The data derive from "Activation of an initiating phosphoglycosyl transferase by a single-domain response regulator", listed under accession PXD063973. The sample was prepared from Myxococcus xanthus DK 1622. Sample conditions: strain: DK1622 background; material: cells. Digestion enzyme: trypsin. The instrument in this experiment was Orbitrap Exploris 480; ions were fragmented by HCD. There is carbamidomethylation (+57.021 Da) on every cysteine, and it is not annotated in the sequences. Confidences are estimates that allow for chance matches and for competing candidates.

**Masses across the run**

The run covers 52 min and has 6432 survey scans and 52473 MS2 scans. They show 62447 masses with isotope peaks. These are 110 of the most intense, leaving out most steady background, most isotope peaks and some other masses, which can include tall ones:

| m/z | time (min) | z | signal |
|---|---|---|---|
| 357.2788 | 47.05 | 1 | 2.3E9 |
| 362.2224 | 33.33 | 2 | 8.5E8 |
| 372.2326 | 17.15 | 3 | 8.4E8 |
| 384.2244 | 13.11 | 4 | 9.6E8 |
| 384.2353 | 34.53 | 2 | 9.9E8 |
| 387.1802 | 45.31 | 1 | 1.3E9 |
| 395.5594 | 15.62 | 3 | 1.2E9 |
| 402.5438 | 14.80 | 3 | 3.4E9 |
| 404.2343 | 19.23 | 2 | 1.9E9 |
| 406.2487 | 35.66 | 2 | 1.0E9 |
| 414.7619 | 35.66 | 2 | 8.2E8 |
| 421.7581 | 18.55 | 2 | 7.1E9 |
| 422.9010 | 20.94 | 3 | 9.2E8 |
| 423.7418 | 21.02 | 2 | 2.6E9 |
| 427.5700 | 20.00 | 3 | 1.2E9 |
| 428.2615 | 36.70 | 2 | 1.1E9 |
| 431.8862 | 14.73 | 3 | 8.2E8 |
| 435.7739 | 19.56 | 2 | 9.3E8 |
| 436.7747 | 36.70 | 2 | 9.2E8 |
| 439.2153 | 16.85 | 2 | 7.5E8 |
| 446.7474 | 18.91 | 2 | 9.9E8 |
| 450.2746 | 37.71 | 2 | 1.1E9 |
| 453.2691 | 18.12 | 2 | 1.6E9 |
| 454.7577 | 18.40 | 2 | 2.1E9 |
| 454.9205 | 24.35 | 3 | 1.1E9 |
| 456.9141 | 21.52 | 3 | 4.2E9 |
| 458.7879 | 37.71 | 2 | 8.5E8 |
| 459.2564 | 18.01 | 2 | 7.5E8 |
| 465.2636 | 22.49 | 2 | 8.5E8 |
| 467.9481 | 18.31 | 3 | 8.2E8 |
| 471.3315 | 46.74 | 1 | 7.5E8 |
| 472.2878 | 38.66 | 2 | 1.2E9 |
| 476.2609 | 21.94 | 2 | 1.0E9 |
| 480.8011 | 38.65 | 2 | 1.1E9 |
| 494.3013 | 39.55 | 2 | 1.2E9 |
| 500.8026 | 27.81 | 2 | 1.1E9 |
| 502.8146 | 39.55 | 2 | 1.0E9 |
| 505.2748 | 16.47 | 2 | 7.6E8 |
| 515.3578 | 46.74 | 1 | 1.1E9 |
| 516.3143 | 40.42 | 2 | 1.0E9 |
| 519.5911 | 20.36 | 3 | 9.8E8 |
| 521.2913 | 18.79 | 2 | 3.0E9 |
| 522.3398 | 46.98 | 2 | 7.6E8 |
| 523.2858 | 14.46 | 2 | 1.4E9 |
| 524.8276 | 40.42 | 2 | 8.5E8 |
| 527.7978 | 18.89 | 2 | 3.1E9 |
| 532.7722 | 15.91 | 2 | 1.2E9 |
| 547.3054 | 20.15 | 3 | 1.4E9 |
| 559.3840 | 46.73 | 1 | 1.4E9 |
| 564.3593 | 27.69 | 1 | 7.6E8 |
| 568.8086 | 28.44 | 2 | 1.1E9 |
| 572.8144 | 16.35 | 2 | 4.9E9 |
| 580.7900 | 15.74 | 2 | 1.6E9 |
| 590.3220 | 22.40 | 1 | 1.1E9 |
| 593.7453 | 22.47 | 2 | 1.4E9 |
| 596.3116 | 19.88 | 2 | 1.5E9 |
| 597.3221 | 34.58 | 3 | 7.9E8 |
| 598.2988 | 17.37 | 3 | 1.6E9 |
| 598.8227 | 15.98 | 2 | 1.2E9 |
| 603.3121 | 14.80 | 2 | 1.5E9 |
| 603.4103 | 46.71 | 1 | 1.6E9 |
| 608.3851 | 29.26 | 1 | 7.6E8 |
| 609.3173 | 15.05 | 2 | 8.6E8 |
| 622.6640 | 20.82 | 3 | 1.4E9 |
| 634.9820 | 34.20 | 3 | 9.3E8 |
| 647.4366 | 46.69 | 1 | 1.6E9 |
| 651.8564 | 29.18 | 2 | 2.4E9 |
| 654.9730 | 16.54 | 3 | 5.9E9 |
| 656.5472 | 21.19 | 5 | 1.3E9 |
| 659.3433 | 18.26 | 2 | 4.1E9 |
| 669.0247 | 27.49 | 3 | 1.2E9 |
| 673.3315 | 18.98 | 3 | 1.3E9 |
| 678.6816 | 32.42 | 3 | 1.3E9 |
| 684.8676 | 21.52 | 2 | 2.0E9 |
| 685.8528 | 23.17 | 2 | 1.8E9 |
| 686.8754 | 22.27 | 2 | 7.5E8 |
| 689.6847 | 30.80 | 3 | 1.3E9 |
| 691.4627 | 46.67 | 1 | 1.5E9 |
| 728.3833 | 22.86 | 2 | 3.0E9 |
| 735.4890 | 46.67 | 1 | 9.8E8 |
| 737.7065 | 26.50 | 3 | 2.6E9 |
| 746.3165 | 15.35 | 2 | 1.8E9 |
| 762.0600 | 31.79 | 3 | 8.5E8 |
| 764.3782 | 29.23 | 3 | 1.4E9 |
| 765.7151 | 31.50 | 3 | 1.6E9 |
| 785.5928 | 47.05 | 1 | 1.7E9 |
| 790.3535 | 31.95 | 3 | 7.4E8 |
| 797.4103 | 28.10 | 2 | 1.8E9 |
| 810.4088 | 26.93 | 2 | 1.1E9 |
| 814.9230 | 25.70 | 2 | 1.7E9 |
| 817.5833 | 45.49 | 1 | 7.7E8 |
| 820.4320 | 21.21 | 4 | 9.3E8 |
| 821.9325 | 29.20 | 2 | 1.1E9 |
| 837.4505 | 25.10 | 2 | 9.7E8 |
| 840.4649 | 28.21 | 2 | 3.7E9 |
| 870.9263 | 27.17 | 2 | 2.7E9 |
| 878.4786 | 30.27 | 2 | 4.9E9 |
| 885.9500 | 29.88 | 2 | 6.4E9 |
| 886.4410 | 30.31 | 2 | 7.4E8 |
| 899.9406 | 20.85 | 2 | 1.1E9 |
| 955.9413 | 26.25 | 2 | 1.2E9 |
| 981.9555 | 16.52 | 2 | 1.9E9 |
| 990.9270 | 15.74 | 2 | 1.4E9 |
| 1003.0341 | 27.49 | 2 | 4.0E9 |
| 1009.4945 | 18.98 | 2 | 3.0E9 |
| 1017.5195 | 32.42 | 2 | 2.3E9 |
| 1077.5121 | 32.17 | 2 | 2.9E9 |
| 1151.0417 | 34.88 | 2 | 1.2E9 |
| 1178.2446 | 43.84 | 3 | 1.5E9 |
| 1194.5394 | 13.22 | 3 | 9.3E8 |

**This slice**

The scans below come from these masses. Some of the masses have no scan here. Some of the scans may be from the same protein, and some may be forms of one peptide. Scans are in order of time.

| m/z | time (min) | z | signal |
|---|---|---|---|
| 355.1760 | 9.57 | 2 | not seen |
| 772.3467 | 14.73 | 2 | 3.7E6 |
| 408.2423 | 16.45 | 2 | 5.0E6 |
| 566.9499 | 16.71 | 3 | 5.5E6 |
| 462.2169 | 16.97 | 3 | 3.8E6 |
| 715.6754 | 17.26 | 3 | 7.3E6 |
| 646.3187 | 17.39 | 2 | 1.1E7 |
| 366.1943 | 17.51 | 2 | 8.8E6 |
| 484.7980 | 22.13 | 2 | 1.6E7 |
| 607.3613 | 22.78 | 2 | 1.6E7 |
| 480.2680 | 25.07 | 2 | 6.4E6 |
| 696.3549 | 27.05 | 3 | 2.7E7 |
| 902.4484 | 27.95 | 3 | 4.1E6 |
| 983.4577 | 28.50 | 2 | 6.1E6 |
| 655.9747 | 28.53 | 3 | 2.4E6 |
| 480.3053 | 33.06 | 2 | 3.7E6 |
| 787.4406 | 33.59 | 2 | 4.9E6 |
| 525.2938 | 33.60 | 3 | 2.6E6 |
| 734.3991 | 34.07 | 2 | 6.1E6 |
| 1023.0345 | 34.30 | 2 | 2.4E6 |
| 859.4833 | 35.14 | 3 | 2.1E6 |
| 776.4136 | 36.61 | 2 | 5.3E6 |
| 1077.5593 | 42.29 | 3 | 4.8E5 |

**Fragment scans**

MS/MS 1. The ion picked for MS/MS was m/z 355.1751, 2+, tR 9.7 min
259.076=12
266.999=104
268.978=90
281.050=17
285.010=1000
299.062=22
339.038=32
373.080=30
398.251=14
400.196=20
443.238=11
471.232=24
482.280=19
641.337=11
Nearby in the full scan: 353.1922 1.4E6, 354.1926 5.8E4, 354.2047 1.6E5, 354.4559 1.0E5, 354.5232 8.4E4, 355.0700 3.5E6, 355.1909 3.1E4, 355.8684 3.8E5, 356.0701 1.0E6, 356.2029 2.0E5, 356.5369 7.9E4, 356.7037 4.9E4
Peak identities: none made
Plausible peptides: unassigned

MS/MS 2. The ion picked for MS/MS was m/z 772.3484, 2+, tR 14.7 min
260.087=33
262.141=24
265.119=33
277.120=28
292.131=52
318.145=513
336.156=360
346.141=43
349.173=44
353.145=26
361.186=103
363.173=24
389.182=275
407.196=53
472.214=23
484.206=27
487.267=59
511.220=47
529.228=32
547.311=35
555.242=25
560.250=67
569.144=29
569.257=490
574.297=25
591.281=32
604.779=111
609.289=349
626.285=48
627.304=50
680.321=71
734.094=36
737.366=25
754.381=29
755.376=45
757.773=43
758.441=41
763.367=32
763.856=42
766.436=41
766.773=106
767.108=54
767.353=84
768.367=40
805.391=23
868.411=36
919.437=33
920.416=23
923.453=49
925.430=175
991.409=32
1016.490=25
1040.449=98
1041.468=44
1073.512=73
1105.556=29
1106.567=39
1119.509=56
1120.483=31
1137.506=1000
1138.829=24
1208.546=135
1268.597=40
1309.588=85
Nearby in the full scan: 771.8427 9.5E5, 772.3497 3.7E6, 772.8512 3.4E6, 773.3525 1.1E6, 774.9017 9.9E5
Peak identities: 262.141 = y2, 265.119 = internal-YT, 318.145 = b3-H2O, 336.156 = b3, 349.173 = y3, 389.182 = b4-H2O, 407.196 = b4, 529.228 = internal-PDGTSA, 560.250 = y11-H2O++, 569.257 = y11++, 591.281 = y5-H2O, 604.779 = y12++, 609.289 = y5, 680.321 = y6, 767.353 = y7, 868.411 = y8, 925.430 = y9, 1040.449 = y10, 1119.509 = y11-H2O, 1120.483 = y11-NH3, 1137.506 = y11, 1208.546 = y12, 1309.588 = y13
Plausible peptides:
  AYTAPDGTSAPYSDK - confident
From: Dipeptidyl-peptidase (MXAN_2498, Q1D9F6)

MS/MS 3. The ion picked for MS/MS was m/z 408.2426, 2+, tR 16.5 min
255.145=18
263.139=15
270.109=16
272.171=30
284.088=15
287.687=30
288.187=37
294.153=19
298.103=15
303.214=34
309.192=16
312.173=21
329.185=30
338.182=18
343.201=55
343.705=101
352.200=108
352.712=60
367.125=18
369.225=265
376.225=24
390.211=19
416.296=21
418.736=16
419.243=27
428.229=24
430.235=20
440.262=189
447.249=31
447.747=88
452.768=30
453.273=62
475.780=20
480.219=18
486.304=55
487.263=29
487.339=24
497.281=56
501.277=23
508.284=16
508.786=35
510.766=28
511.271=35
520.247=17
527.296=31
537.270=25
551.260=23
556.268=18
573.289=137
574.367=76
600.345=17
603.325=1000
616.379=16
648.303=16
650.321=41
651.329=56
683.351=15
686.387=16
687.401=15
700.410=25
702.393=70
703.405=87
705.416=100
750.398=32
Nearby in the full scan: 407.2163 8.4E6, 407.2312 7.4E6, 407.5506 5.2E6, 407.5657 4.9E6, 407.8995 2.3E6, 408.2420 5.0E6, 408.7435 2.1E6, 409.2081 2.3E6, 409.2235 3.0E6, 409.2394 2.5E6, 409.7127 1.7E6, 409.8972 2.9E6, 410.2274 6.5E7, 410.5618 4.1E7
Peak identities: 255.145 = y2-NH3, 263.139 = internal-VY, 272.171 = y2, 352.200 = y3-NH3, 369.225 = y3, 376.225 = b3, 440.262 = y4, 603.325 = y5, 702.393 = y6
Plausible peptides:
  LVYAPPR - confident
From: Dipeptidyl-peptidase (MXAN_2498, Q1D9F6)
Further peaks fit a co-eluting peptide: EGESIESALKR (3+, m/z 406.88): 303.214 = y2, 416.296 = y3, 487.339 = y4, 574.367 = y5, 703.405 = y6

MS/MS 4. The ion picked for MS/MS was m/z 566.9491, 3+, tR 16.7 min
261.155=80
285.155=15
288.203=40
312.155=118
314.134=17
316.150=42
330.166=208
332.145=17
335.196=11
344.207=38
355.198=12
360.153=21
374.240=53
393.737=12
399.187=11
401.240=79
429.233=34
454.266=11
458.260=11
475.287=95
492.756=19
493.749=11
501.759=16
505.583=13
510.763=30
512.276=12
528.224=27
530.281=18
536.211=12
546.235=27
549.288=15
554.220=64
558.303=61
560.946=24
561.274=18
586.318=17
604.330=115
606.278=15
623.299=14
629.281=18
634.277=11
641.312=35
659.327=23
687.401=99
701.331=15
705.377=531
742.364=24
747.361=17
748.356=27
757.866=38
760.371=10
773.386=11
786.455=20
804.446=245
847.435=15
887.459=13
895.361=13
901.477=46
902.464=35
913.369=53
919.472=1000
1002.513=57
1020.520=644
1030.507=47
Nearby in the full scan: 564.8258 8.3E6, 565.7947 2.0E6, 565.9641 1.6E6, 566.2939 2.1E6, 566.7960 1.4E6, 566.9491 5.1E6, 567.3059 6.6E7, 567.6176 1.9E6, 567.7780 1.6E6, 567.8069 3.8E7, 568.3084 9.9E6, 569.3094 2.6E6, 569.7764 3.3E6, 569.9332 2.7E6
Peak identities: 335.196 = y6-H2O++, 344.207 = y6++, 393.737 = y7++, 536.211 = b5-H2O, 546.235 = b10-H2O++, 554.220 = b5, 560.946 = parent-H2O+++, 561.274 = parent-NH3+++, 687.401 = y6, 895.361 = b8-H2O, 913.369 = b8
Plausible peptides:
  HTGEEPFDVPEKVSK - tentative
From: Dipeptidyl-peptidase (MXAN_2498, Q1D9F6), if the peptide is right
Further peaks fit a co-eluting peptide: ITDVTETLNK (2+, m/z 567.30): 261.155 = y2, 330.166 = b3, 374.240 = y3, 429.233 = b4, 475.287 = y4, 530.281 = b5, 604.330 = y5, 659.327 = b6, 705.377 = y6, 760.371 = b7, 804.446 = y7, 919.472 = y8, 1020.520 = y9

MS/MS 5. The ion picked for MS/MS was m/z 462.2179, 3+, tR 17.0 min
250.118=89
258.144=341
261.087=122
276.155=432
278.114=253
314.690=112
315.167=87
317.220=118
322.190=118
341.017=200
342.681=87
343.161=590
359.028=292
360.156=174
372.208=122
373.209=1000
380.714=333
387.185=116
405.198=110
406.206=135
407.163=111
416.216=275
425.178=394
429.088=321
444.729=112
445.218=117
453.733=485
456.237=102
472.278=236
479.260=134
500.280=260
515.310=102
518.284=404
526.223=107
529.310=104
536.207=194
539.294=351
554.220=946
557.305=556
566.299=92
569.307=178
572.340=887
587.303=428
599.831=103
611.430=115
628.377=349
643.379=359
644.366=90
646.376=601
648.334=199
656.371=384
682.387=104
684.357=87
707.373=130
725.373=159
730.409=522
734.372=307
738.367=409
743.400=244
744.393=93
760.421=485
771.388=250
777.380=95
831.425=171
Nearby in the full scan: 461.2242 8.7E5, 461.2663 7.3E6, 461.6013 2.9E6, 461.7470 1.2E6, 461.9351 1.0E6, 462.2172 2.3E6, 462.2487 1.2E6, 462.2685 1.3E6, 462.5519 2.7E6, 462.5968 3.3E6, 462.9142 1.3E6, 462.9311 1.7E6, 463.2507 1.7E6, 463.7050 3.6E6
Peak identities: 258.144 = y2-H2O, 276.155 = y2, 360.156 = internal-PFD, 373.209 = y3, 407.163 = b4-H2O, 416.216 = y7++, 425.178 = b4, 472.278 = y4, 526.223 = a5, 536.207 = b5-H2O, 554.220 = b5, 587.303 = y5, 734.372 = y6, 831.425 = y7
Plausible peptides:
  HTGEEPFDVPEK - confident
From: Dipeptidyl-peptidase (MXAN_2498, Q1D9F6)
Further peaks fit a co-eluting peptide: ARELSVSAGGPLTK (3+, m/z 462.60): 557.305 = b5, 572.340 = y6, 643.379 = y7, 656.371 = b6, 730.409 = y8, 743.400 = b7

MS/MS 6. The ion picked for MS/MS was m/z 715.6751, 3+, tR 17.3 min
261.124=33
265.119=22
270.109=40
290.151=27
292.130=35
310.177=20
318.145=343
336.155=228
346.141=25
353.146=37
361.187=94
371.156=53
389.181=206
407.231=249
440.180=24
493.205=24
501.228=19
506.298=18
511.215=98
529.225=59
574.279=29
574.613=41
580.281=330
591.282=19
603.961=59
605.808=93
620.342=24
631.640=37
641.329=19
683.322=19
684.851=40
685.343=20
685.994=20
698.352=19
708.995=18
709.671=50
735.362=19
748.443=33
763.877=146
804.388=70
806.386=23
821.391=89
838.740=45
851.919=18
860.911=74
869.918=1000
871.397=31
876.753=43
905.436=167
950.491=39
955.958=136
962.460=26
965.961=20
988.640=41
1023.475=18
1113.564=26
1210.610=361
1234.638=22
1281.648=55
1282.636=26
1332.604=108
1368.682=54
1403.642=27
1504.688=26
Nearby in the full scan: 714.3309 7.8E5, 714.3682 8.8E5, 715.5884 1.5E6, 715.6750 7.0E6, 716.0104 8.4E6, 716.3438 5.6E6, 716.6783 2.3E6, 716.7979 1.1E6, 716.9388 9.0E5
Against scan 2, the neutral mass is about 601.32 Da heavier. Recurring here: that scan's b3. Moved by the same mass, divided by the ion's charge: that scan's y3 to 950.491 (y8 here), y5 to 1210.610 (y10 here), y6 to 1281.648 (y11 here), y7 to 1368.682 (y12 here), y11++ to 869.918 (y16++ here).
Peak identities: 261.124 = internal-PY, 265.119 = internal-YT, 270.109 = internal-PDG, 310.177 = y2, 318.145 = b3-H2O, 336.155 = b3, 371.156 = internal-PDGT, 389.181 = b4-H2O, 407.231 = y3, 506.298 = y4, 529.225 = internal-PDGTSA, 591.282 = internal-PYSDK, 603.961 = y17+++, 605.808 = y10++, 620.342 = y5, 641.329 = y11++, 684.851 = y12++, 709.671 = parent-H2O+++, 735.362 = y13++, 748.443 = y6, 763.877 = y14++, 821.391 = y15++, 869.918 = y16++, 905.436 = y17++, 950.491 = y8, 955.958 = y18++, 1113.564 = y9, 1210.610 = y10, 1281.648 = y11, 1368.682 = y12
Plausible peptides:
  AYTAPDGTSAPYSDKNVPYK - confident
From: Dipeptidyl-peptidase (MXAN_2498, Q1D9F6)

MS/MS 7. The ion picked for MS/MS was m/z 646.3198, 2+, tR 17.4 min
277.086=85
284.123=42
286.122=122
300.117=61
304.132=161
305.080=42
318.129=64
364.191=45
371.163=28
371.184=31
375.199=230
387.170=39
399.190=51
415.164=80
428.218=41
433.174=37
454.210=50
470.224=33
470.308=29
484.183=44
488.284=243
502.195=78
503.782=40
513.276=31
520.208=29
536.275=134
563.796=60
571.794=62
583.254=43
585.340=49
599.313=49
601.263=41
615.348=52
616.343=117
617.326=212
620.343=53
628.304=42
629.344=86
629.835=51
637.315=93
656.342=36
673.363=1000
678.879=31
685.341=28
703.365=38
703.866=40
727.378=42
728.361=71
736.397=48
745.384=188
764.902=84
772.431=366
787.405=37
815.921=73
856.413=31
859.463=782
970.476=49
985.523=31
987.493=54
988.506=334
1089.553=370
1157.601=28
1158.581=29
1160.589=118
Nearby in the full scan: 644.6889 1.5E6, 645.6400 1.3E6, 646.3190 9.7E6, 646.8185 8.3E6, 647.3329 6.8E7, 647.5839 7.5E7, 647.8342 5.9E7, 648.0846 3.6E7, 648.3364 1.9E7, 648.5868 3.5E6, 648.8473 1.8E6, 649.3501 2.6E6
Peak identities: 286.122 = b3-H2O, 300.117 = internal-TES-H2O, 304.132 = b3, 318.129 = internal-TES, 375.199 = y3, 415.164 = b4-H2O, 433.174 = b4, 488.284 = y4, 502.195 = b5-H2O, 520.208 = b5, 536.275 = y10-H2O++, 571.794 = y11-H2O++, 599.313 = y5-NH3, 601.263 = b6-H2O, 616.343 = y5, 637.315 = parent-H2O++, 656.342 = y6-NH3, 673.363 = y6, 772.431 = y7, 859.463 = y8, 988.506 = y9, 1089.553 = y10, 1160.589 = y11
Plausible peptides:
  MATESVGQLEAR - confident
From: Dipeptidyl-peptidase (MXAN_2498, Q1D9F6)

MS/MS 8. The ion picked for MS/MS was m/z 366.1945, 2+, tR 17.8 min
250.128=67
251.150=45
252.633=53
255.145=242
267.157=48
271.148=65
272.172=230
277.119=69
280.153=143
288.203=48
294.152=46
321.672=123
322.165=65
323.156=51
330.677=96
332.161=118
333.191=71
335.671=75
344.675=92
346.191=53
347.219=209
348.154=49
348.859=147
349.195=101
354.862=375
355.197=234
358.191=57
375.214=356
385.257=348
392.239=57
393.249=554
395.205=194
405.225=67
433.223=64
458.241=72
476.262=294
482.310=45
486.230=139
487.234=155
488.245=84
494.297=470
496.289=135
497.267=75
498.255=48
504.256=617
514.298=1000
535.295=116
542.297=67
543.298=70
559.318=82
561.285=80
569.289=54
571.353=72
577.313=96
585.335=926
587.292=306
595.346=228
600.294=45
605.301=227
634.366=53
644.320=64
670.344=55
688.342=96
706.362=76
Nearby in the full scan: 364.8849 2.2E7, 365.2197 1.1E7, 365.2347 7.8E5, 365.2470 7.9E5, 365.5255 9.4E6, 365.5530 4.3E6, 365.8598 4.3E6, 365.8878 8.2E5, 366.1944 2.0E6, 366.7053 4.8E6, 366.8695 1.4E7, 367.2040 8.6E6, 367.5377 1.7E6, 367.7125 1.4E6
Peak identities: none made
Plausible peptides: no confident match
Part of the spectrum fits: ARFETTFVK (3+, m/z 366.87): 375.214 = b3, 393.249 = y3, 494.297 = y4, 504.256 = b4, 595.346 = y5, 605.301 = b5

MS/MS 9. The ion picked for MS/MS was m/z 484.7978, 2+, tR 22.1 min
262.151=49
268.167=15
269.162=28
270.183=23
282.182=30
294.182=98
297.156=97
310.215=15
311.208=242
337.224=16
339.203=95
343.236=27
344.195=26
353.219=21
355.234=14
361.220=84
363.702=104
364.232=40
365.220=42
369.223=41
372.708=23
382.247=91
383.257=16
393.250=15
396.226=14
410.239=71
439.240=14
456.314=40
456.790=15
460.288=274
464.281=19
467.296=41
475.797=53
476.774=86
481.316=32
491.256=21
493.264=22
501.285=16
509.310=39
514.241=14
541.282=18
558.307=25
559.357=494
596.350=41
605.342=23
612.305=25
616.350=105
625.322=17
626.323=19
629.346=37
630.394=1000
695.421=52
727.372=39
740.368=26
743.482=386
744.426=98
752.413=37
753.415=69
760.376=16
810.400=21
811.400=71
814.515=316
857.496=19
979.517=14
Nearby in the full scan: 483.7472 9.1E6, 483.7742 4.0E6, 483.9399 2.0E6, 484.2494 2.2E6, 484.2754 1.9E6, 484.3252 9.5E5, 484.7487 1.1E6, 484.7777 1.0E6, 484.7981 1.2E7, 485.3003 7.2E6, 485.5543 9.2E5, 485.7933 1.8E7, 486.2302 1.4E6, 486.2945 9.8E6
Peak identities: 262.151 = y2, 270.183 = internal-AVV, 282.182 = internal-PAL, 311.208 = a4, 339.203 = b4, 344.195 = y3-NH3, 353.219 = internal-PALA, 355.234 = internal-ALAV, 361.220 = y3, 382.247 = a5, 410.239 = b5, 460.288 = y4, 475.797 = parent-H2O++, 481.316 = a6, 509.310 = b6, 559.357 = y5, 630.394 = y6, 743.482 = y7, 814.515 = y8
Plausible peptides:
  GPALAVVVSR - confident
From: Dipeptidyl-peptidase (MXAN_2498, Q1D9F6)

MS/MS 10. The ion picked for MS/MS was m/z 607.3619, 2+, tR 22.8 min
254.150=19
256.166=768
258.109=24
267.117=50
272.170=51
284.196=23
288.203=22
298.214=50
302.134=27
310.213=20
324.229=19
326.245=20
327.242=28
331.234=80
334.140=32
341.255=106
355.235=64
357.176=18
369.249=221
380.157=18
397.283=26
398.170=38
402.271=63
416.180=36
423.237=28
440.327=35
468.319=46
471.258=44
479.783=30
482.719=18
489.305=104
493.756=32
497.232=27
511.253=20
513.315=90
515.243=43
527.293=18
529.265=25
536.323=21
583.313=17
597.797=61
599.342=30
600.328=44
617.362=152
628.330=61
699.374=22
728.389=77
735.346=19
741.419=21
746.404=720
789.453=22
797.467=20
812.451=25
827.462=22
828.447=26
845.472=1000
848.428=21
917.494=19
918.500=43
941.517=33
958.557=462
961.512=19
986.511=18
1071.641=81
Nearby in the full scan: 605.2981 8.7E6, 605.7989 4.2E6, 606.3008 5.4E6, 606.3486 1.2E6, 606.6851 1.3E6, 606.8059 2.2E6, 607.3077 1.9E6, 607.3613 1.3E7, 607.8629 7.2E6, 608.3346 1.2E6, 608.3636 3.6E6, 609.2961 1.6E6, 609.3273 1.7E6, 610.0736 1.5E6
Peak identities: 256.166 = b3, 258.109 = internal-EQ, 298.214 = internal-ALL, 326.245 = internal-LLV, 331.234 = y3, 341.255 = a4, 357.176 = internal-VEQ, 369.249 = b4, 397.283 = internal-ALLV, 402.271 = y4, 416.180 = internal-EQSA, 423.237 = y8++, 440.327 = a5, 468.319 = b5, 479.783 = y9++, 489.305 = y5, 536.323 = y10++, 617.362 = y6, 728.389 = y7-H2O, 746.404 = y7, 812.451 = b8, 827.462 = y8-H2O, 828.447 = y8-NH3, 845.472 = y8, 958.557 = y9, 1071.641 = y10
Plausible peptides:
  AALLVEQSAIAK - confident
From: Dipeptidyl-peptidase (MXAN_2498, Q1D9F6)

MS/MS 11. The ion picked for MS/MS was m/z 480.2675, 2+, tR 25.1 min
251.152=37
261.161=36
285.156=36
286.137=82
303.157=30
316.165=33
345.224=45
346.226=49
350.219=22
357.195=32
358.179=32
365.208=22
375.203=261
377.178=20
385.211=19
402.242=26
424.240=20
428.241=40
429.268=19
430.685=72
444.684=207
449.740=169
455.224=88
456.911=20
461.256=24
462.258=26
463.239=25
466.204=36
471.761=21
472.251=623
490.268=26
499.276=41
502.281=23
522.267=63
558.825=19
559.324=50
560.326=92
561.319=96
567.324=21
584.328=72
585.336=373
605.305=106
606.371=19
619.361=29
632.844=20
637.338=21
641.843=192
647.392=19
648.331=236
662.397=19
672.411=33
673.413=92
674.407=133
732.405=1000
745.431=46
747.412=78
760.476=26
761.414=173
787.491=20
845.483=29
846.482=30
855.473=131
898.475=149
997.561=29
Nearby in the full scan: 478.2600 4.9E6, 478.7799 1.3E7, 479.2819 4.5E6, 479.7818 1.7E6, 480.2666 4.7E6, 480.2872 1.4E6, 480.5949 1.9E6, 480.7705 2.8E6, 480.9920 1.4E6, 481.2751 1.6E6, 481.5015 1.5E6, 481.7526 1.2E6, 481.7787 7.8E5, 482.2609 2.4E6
Peak identities: 261.161 = internal-LF, 357.195 = b3-H2O, 358.179 = b3-NH3, 375.203 = b3, 455.224 = y4-NH3, 471.761 = parent-NH3++, 472.251 = y4, 567.324 = b5-H2O, 585.336 = b5, 732.405 = y6, 845.483 = y7, 846.482 = y7 M+1
Plausible peptides:
  NLFLPAER - confident
From: Dipeptidyl-peptidase (MXAN_2498, Q1D9F6)

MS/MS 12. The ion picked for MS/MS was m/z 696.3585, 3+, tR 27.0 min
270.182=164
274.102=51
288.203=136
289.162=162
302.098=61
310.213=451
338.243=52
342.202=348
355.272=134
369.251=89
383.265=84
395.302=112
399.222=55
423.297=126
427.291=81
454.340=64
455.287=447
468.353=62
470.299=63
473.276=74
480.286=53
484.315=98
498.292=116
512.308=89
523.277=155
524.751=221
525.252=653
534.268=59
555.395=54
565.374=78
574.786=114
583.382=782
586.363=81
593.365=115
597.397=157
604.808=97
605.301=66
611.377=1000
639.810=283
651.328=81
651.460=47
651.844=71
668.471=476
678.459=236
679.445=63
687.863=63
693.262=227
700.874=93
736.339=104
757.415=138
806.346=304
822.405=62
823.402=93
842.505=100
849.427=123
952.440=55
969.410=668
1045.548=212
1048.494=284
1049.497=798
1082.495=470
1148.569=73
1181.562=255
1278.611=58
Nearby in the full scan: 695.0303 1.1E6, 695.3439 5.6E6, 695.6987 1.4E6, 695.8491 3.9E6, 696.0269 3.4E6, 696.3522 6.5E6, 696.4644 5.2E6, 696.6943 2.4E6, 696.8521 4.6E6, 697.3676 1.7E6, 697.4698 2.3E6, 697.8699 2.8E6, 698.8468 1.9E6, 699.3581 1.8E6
Peak identities: 274.102 = b3, 288.203 = y2, 651.328 = y12++, 700.874 = y13++, 757.415 = y14++, 842.505 = y7
Plausible peptides:
  SADEGIIVAASDDPTLKDLR picked at isotope +1 - tentative
From: histidine kinase (MXAN_6866, Q1CX90), if the peptide is right

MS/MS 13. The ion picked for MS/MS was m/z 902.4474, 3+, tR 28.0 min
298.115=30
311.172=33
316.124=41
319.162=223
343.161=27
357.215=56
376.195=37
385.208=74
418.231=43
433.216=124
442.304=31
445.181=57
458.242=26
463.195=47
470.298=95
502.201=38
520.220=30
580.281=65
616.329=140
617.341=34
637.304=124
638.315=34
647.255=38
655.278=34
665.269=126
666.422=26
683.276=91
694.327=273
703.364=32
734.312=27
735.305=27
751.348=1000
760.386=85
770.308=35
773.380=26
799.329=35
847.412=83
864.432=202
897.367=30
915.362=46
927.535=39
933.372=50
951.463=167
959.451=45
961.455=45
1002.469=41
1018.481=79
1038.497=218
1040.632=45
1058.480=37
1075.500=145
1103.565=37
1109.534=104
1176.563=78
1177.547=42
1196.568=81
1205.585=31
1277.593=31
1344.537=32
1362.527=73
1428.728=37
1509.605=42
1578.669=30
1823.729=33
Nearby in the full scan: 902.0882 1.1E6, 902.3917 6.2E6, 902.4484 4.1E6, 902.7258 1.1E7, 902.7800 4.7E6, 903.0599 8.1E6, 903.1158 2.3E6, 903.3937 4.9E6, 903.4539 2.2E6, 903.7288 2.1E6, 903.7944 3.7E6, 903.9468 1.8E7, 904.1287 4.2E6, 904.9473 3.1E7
Peak identities: 311.172 = internal-PVN, 316.124 = internal-GGNS, 319.162 = y3, 343.161 = internal-GSPT, 357.215 = b3, 385.208 = internal-SPTV, 418.231 = y4, 442.304 = a4, 458.242 = internal-PVNF, 470.298 = b4, 616.329 = y6, 666.422 = b6, 703.364 = y7, 760.386 = y8, 847.412 = y9, 864.432 = b17-NH3++, 927.535 = b8, 961.455 = y10, 1018.481 = y11, 1040.632 = b9, 1058.480 = y12-NH3, 1075.500 = y12, 1109.534 = y23-H2O++, 1176.563 = y13, 1277.593 = y14, 1428.728 = b13, 1578.669 = y17
Plausible peptides:
  LKDIPVNFLSDADTTGGNSGSPTVN(deam)GK - fairly confident
From: Dipeptidyl-peptidase (MXAN_2498, Q1D9F6)

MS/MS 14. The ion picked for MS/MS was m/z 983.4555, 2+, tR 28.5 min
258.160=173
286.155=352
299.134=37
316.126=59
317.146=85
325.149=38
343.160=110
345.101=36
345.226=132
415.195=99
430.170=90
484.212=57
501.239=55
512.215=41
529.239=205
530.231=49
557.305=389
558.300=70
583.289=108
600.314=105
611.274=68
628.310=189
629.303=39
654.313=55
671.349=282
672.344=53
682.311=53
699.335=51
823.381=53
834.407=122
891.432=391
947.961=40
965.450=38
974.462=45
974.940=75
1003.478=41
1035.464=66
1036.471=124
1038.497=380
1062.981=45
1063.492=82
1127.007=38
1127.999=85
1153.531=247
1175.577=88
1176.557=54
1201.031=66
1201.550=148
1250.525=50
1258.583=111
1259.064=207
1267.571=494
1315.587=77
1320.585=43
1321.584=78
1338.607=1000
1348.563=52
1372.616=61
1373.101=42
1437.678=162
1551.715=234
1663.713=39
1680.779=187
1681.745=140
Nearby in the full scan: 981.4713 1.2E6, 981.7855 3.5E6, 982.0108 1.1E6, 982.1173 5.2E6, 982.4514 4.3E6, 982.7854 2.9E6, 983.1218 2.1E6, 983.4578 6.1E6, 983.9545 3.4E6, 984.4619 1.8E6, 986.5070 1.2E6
Peak identities: 258.160 = a2, 286.155 = b2, 325.149 = internal-ENV-H2O, 343.160 = internal-ENV, 345.226 = y3, 415.195 = b3, 430.170 = internal-WEN, 512.215 = b4-NH3, 529.239 = b4, 557.305 = y5, 600.314 = a5, 611.274 = b5-NH3, 628.310 = b5, 654.313 = y6-NH3, 671.349 = y6, 682.311 = b6-NH3, 834.407 = y7, 891.432 = y8, 974.462 = parent-H2O++, 974.940 = parent-NH3++, 1038.497 = y9, 1153.531 = y10, 1267.571 = y11, 1320.585 = y12-H2O, 1321.584 = y12-NH3, 1338.607 = y12, 1437.678 = y13, 1551.715 = y14, 1663.713 = y15-NH3, 1680.779 = y15
Plausible peptides:
  VWENVANDFGYNPDVAR - confident
From: Dipeptidyl-peptidase (MXAN_2498, Q1D9F6)

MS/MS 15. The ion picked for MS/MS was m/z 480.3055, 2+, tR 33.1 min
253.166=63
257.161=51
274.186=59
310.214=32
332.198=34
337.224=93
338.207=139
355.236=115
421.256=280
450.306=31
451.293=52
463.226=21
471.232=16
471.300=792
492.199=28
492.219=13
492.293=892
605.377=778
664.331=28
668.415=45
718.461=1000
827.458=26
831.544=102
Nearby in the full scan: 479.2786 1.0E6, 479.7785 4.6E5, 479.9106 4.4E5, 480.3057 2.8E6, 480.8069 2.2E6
Peak identities: 257.161 = y2-NH3, 274.186 = y2, 332.198 = internal-LAF, 337.224 = b3-H2O, 338.207 = b3-NH3, 355.236 = b3, 421.256 = y3, 450.306 = b4-H2O, 451.293 = b4-NH3, 471.300 = parent-H2O++, 492.293 = y4, 605.377 = y5, 668.415 = b6-H2O, 718.461 = y6, 831.544 = y7
Plausible peptides:
  QLLLAFVR - confident
From: Dipeptidyl-peptidase (MXAN_2498, Q1D9F6)

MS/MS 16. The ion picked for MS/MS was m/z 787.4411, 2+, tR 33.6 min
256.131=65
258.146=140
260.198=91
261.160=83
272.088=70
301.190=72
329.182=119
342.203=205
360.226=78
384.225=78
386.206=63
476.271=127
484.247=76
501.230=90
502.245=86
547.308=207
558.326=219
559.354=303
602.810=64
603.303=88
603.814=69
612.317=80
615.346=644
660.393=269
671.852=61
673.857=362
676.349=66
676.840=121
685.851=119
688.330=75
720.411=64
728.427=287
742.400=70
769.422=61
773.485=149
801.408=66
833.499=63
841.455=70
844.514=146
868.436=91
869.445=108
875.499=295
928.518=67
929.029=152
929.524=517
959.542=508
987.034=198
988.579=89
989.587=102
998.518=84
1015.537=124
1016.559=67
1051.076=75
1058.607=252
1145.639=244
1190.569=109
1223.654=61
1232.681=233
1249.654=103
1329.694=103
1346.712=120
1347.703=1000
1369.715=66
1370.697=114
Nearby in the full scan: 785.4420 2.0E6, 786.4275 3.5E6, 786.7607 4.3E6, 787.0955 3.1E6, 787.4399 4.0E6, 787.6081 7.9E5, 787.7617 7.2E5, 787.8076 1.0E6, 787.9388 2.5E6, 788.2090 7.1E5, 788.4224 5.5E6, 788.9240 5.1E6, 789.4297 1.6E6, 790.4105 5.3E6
Peak identities: 260.198 = y2, 342.203 = b3, 476.271 = y4, 547.308 = y5, 615.346 = b6, 660.393 = y6, 773.485 = y7, 801.408 = b8, 844.514 = y8, 959.542 = y9, 1058.607 = y10, 1145.639 = y11, 1232.681 = y12, 1329.694 = y13-H2O, 1347.703 = y13
Plausible peptides:
  LIDSSVDAIIATDLK - confident
From: histidine kinase (MXAN_6866, Q1CX90)
Further peaks fit a co-eluting peptide: SGLQDPNRPIGSFIFLGPTGVGK (3+, m/z 786.43): 258.146 = b3, 360.226 = y4, 386.206 = b4, 501.230 = b5, 558.326 = y6, 728.427 = y8, 875.499 = y9, 988.579 = y10

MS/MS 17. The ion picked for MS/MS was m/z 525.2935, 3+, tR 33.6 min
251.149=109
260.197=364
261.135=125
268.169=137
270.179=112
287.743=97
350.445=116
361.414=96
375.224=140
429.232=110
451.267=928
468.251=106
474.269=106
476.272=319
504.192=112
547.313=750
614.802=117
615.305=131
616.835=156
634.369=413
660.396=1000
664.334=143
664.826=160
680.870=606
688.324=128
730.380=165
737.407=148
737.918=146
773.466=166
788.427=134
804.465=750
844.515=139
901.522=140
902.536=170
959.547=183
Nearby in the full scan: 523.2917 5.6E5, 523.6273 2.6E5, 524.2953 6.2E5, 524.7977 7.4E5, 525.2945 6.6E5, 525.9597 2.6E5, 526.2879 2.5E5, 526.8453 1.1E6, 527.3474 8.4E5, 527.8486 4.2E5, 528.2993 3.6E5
Same neutral mass as scan 16, in a different charge state and at about the same time. The peaks in common include that scan's y2, y4, y5, y6, y8 and y9.
Peak identities: 260.197 = y2, 375.224 = y3, 429.232 = b4, 476.272 = y4, 547.313 = y5, 616.835 = y12++, 660.396 = y6, 773.466 = y7, 844.515 = y8, 959.547 = y9
Plausible peptides:
  LIDSSVDAIIATDLK - confident
From: histidine kinase (MXAN_6866, Q1CX90)

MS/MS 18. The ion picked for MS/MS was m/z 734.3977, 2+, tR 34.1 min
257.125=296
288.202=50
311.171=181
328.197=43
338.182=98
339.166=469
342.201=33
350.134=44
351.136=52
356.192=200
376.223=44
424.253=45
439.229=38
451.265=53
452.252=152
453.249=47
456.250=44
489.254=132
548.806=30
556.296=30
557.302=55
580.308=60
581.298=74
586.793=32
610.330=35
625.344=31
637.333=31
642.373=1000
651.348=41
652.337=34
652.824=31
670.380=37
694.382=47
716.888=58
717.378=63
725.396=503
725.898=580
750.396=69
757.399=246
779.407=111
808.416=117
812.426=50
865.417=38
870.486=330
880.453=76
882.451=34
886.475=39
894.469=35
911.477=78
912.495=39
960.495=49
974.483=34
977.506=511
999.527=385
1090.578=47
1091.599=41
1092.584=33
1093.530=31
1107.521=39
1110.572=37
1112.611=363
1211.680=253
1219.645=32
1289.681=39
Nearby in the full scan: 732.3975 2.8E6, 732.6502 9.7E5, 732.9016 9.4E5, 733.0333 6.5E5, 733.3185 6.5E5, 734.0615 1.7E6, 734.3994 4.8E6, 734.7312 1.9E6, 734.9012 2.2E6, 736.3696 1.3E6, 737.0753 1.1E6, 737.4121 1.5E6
Peak identities: 257.125 = b2, 288.202 = y2, 328.197 = a3, 338.182 = b3-H2O, 339.166 = b3-NH3, 342.201 = internal-VLE, 356.192 = b3, 451.265 = b4-H2O, 452.252 = b4-NH3, 580.308 = b5-H2O, 581.298 = b5-NH3, 625.344 = y5-NH3, 642.373 = y5, 694.382 = b6-NH3, 725.396 = parent-H2O++, 725.898 = parent-H2O++ M+1, 757.399 = y6, 808.416 = b7-H2O, 870.486 = y7, 999.527 = y8, 1112.611 = y9, 1211.680 = y10
Plausible peptides:
  QQVLELDPAWLR - confident
From: Dipeptidyl-peptidase (MXAN_2498, Q1D9F6)

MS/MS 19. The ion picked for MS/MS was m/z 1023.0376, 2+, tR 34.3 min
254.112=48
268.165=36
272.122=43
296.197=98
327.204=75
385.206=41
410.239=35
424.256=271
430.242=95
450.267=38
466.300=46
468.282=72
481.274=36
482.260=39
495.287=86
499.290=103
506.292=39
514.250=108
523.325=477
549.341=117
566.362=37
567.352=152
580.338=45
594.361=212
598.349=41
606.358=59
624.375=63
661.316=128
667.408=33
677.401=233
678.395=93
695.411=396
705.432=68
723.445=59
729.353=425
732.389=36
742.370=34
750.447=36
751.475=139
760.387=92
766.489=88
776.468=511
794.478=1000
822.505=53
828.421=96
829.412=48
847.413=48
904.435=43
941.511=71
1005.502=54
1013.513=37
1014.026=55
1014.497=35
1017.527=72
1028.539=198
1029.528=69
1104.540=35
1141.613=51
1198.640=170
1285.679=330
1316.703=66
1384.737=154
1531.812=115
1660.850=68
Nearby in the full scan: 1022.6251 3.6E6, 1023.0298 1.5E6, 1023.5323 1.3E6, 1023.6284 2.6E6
Peak identities: 254.112 = b3-H2O, 272.122 = b3, 385.206 = b4, 430.242 = y4, 514.250 = b5, 661.316 = b6, 729.353 = y7, 732.389 = a7, 742.370 = b7-H2O, 760.387 = b7, 828.421 = y8, 829.412 = b8-H2O, 847.413 = b8, 904.435 = b9, 941.511 = y9, 1014.026 = parent-H2O++, 1017.527 = b10, 1028.539 = y10, 1104.540 = b11, 1141.613 = y11, 1198.640 = y12, 1285.679 = y13, 1316.703 = b13, 1384.737 = y14, 1531.812 = y15, 1660.850 = y16
Plausible peptides:
  PSSLEFVSGISLVPSDSPAR - fairly confident
From: histidine kinase (MXAN_6866, Q1CX90)

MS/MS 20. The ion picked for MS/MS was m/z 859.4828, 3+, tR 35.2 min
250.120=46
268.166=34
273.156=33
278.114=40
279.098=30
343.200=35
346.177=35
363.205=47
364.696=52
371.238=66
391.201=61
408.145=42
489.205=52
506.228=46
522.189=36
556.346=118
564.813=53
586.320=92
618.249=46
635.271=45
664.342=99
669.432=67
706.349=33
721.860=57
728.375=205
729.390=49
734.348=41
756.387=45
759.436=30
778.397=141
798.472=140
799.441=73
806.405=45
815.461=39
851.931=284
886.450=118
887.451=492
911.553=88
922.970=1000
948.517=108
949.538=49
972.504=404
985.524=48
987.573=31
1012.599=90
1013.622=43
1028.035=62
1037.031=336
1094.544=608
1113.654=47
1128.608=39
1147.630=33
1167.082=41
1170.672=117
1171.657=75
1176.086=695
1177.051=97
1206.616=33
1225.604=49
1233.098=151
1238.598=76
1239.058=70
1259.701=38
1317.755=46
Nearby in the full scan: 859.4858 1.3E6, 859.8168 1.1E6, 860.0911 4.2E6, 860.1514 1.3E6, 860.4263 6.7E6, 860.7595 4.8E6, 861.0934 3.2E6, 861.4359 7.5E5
Peak identities: 343.200 = y4-NH3, 556.346 = y6, 564.813 = b12-H2O++, 586.320 = b6, 669.432 = y7, 798.472 = y8, 911.553 = y9, 948.517 = b10, 1012.599 = y10, 1113.654 = y11, 1128.608 = b12-H2O, 1170.672 = y12, 1259.701 = b13, 1317.755 = y13
Plausible peptides:
  ALESGKPPPAPTLFGTTLELPVAAAK - fairly confident
From: DNA mismatch repair protein MutL (mutL, Q1D568)
Further peaks fit a co-eluting peptide: LNYDEVAAFLDRGEVSAPMEPVR (3+, m/z 860.09): 371.238 = y3, 391.201 = b3, 506.228 = b4, 635.271 = b5, 728.375 = y6, 886.450 = y8

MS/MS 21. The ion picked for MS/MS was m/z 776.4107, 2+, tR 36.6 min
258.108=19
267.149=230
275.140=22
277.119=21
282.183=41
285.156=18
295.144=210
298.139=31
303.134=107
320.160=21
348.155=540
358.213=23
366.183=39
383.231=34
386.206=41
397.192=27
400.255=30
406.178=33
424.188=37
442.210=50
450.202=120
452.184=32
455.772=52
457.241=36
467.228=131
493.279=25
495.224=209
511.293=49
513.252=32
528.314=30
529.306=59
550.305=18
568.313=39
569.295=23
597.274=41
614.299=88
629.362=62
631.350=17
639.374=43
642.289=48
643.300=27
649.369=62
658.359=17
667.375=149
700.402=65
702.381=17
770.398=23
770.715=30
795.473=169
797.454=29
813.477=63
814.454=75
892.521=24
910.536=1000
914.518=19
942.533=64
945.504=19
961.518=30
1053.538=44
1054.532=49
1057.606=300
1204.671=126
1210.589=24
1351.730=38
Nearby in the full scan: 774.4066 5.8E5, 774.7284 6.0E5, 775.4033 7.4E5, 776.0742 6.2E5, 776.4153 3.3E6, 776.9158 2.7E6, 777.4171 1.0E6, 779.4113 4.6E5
Peak identities: 267.149 = internal-FF-CO, 277.119 = internal-EF, 282.183 = internal-PLA, 285.156 = internal-QGV, 295.144 = internal-FF, 320.160 = a3, 348.155 = b3, 358.213 = internal-FPL, 383.231 = y4-NH3, 386.206 = internal-TQGV, 400.255 = y4, 406.178 = internal-EFF-H2O, 424.188 = internal-EFF, 442.210 = internal-FFF, 455.772 = y9++, 467.228 = a4, 495.224 = b4, 528.314 = y5, 529.306 = y10++, 568.313 = internal-PLATQG, 614.299 = a5, 629.362 = y6, 642.289 = b5, 667.375 = y12-H2O++, 700.402 = y7, 795.473 = y8-H2O, 813.477 = y8, 892.521 = y9-H2O, 910.536 = y9, 1057.606 = y10, 1204.671 = y11, 1351.730 = y12
Plausible peptides:
  AEFFFPLATQGVKP - confident
From: Dipeptidyl-peptidase (MXAN_2498, Q1D9F6)

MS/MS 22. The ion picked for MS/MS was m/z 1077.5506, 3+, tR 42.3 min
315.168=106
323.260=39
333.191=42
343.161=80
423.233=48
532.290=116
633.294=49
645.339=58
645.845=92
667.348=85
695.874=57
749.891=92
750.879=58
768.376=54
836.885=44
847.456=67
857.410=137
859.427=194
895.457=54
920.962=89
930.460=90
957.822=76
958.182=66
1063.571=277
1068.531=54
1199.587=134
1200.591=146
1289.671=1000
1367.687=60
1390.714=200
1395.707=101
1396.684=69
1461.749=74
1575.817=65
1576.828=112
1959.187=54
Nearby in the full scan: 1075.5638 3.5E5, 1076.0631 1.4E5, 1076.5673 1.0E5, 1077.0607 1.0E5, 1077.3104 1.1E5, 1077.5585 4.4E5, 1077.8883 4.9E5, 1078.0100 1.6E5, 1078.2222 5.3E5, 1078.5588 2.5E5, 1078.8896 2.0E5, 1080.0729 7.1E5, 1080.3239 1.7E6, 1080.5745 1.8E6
Peak identities: 315.168 = a4, 343.161 = b4, 423.233 = y3, 532.290 = y9++, 645.339 = y11++, 667.348 = b8, 695.874 = y12++, 768.376 = b9, 847.456 = y7-H2O, 1063.571 = y9, 1199.587 = b13, 1200.591 = b13 M+1, 1289.671 = y11, 1367.687 = a15, 1390.714 = y12, 1395.707 = b15, 1461.749 = y13, 1575.817 = y14, 1576.828 = y14 M+1
Plausible peptides:
  GDGLPAGVTSLCAPVFLNATPEPTLETVFTR - fairly confident
From: Lipoprotein (MXAN_4743, Q1D368)

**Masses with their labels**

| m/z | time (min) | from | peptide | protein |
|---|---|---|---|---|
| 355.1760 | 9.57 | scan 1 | unknown | - |
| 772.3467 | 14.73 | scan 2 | AYTAPDGTSAPYSDK | Dipeptidyl-peptidase (Q1D9F6) |
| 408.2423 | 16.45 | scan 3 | LVYAPPR | Dipeptidyl-peptidase (Q1D9F6) |
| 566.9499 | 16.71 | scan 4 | HTGEEPFDVPEKVSK (uncertain) | Dipeptidyl-peptidase (Q1D9F6), if the peptide is right |
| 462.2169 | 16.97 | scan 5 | HTGEEPFDVPEK | Dipeptidyl-peptidase (Q1D9F6) |
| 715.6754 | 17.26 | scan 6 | AYTAPDGTSAPYSDKNVPYK | Dipeptidyl-peptidase (Q1D9F6) |
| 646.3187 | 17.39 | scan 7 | MATESVGQLEAR | Dipeptidyl-peptidase (Q1D9F6) |
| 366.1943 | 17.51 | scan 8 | unknown | - |
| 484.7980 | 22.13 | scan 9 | GPALAVVVSR | Dipeptidyl-peptidase (Q1D9F6) |
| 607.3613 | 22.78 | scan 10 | AALLVEQSAIAK | Dipeptidyl-peptidase (Q1D9F6) |
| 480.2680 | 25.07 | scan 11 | NLFLPAER | Dipeptidyl-peptidase (Q1D9F6) |
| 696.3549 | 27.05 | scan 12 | SADEGIIVAASDDPTLKDLR picked at isotope +1 (uncertain) | histidine kinase (Q1CX90), if the peptide is right |
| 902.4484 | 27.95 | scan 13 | LKDIPVNFLSDADTTGGNSGSPTVN(deam)GK | Dipeptidyl-peptidase (Q1D9F6) |
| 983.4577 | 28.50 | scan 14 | VWENVANDFGYNPDVAR | Dipeptidyl-peptidase (Q1D9F6) |
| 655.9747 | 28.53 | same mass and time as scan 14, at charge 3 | VWENVANDFGYNPDVAR | Dipeptidyl-peptidase (Q1D9F6) |
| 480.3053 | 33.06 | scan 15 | QLLLAFVR | Dipeptidyl-peptidase (Q1D9F6) |
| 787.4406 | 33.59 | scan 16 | LIDSSVDAIIATDLK | histidine kinase (Q1CX90) |
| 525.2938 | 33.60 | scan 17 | LIDSSVDAIIATDLK | histidine kinase (Q1CX90) |
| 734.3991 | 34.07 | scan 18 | QQVLELDPAWLR | Dipeptidyl-peptidase (Q1D9F6) |
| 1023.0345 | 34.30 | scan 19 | PSSLEFVSGISLVPSDSPAR | histidine kinase (Q1CX90) |
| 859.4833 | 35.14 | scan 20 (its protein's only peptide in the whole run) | ALESGKPPPAPTLFGTTLELPVAAAK | mutL (rests on one peptide) |
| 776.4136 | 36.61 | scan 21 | AEFFFPLATQGVKP | Dipeptidyl-peptidase (Q1D9F6) |
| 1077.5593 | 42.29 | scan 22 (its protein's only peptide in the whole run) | GDGLPAGVTSLCAPVFLNATPEPTLETVFTR | Lipoprotein (Q1D368) (rests on one peptide) |

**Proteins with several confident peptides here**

- Scans 2, 3, 5, 6, 7, 9, 10, 11, 13, 14, 15, 18 and 21: 13 peptides of Dipeptidyl-peptidase (MXAN_2498, Q1D9F6). These scans cover residues 25-36, 192-198, 224-257, 371-382, 399-408, 442-457, 506-517, 604-615, 633-659 and 670-686 of its 725 residues. Scan 4 may belong here too.
- Scans 16, 17 and 19: 2 peptides of histidine kinase (MXAN_6866, Q1CX90). These scans cover residues 14-33 and 453-467 of its 672 residues. Scan 12 may belong here too.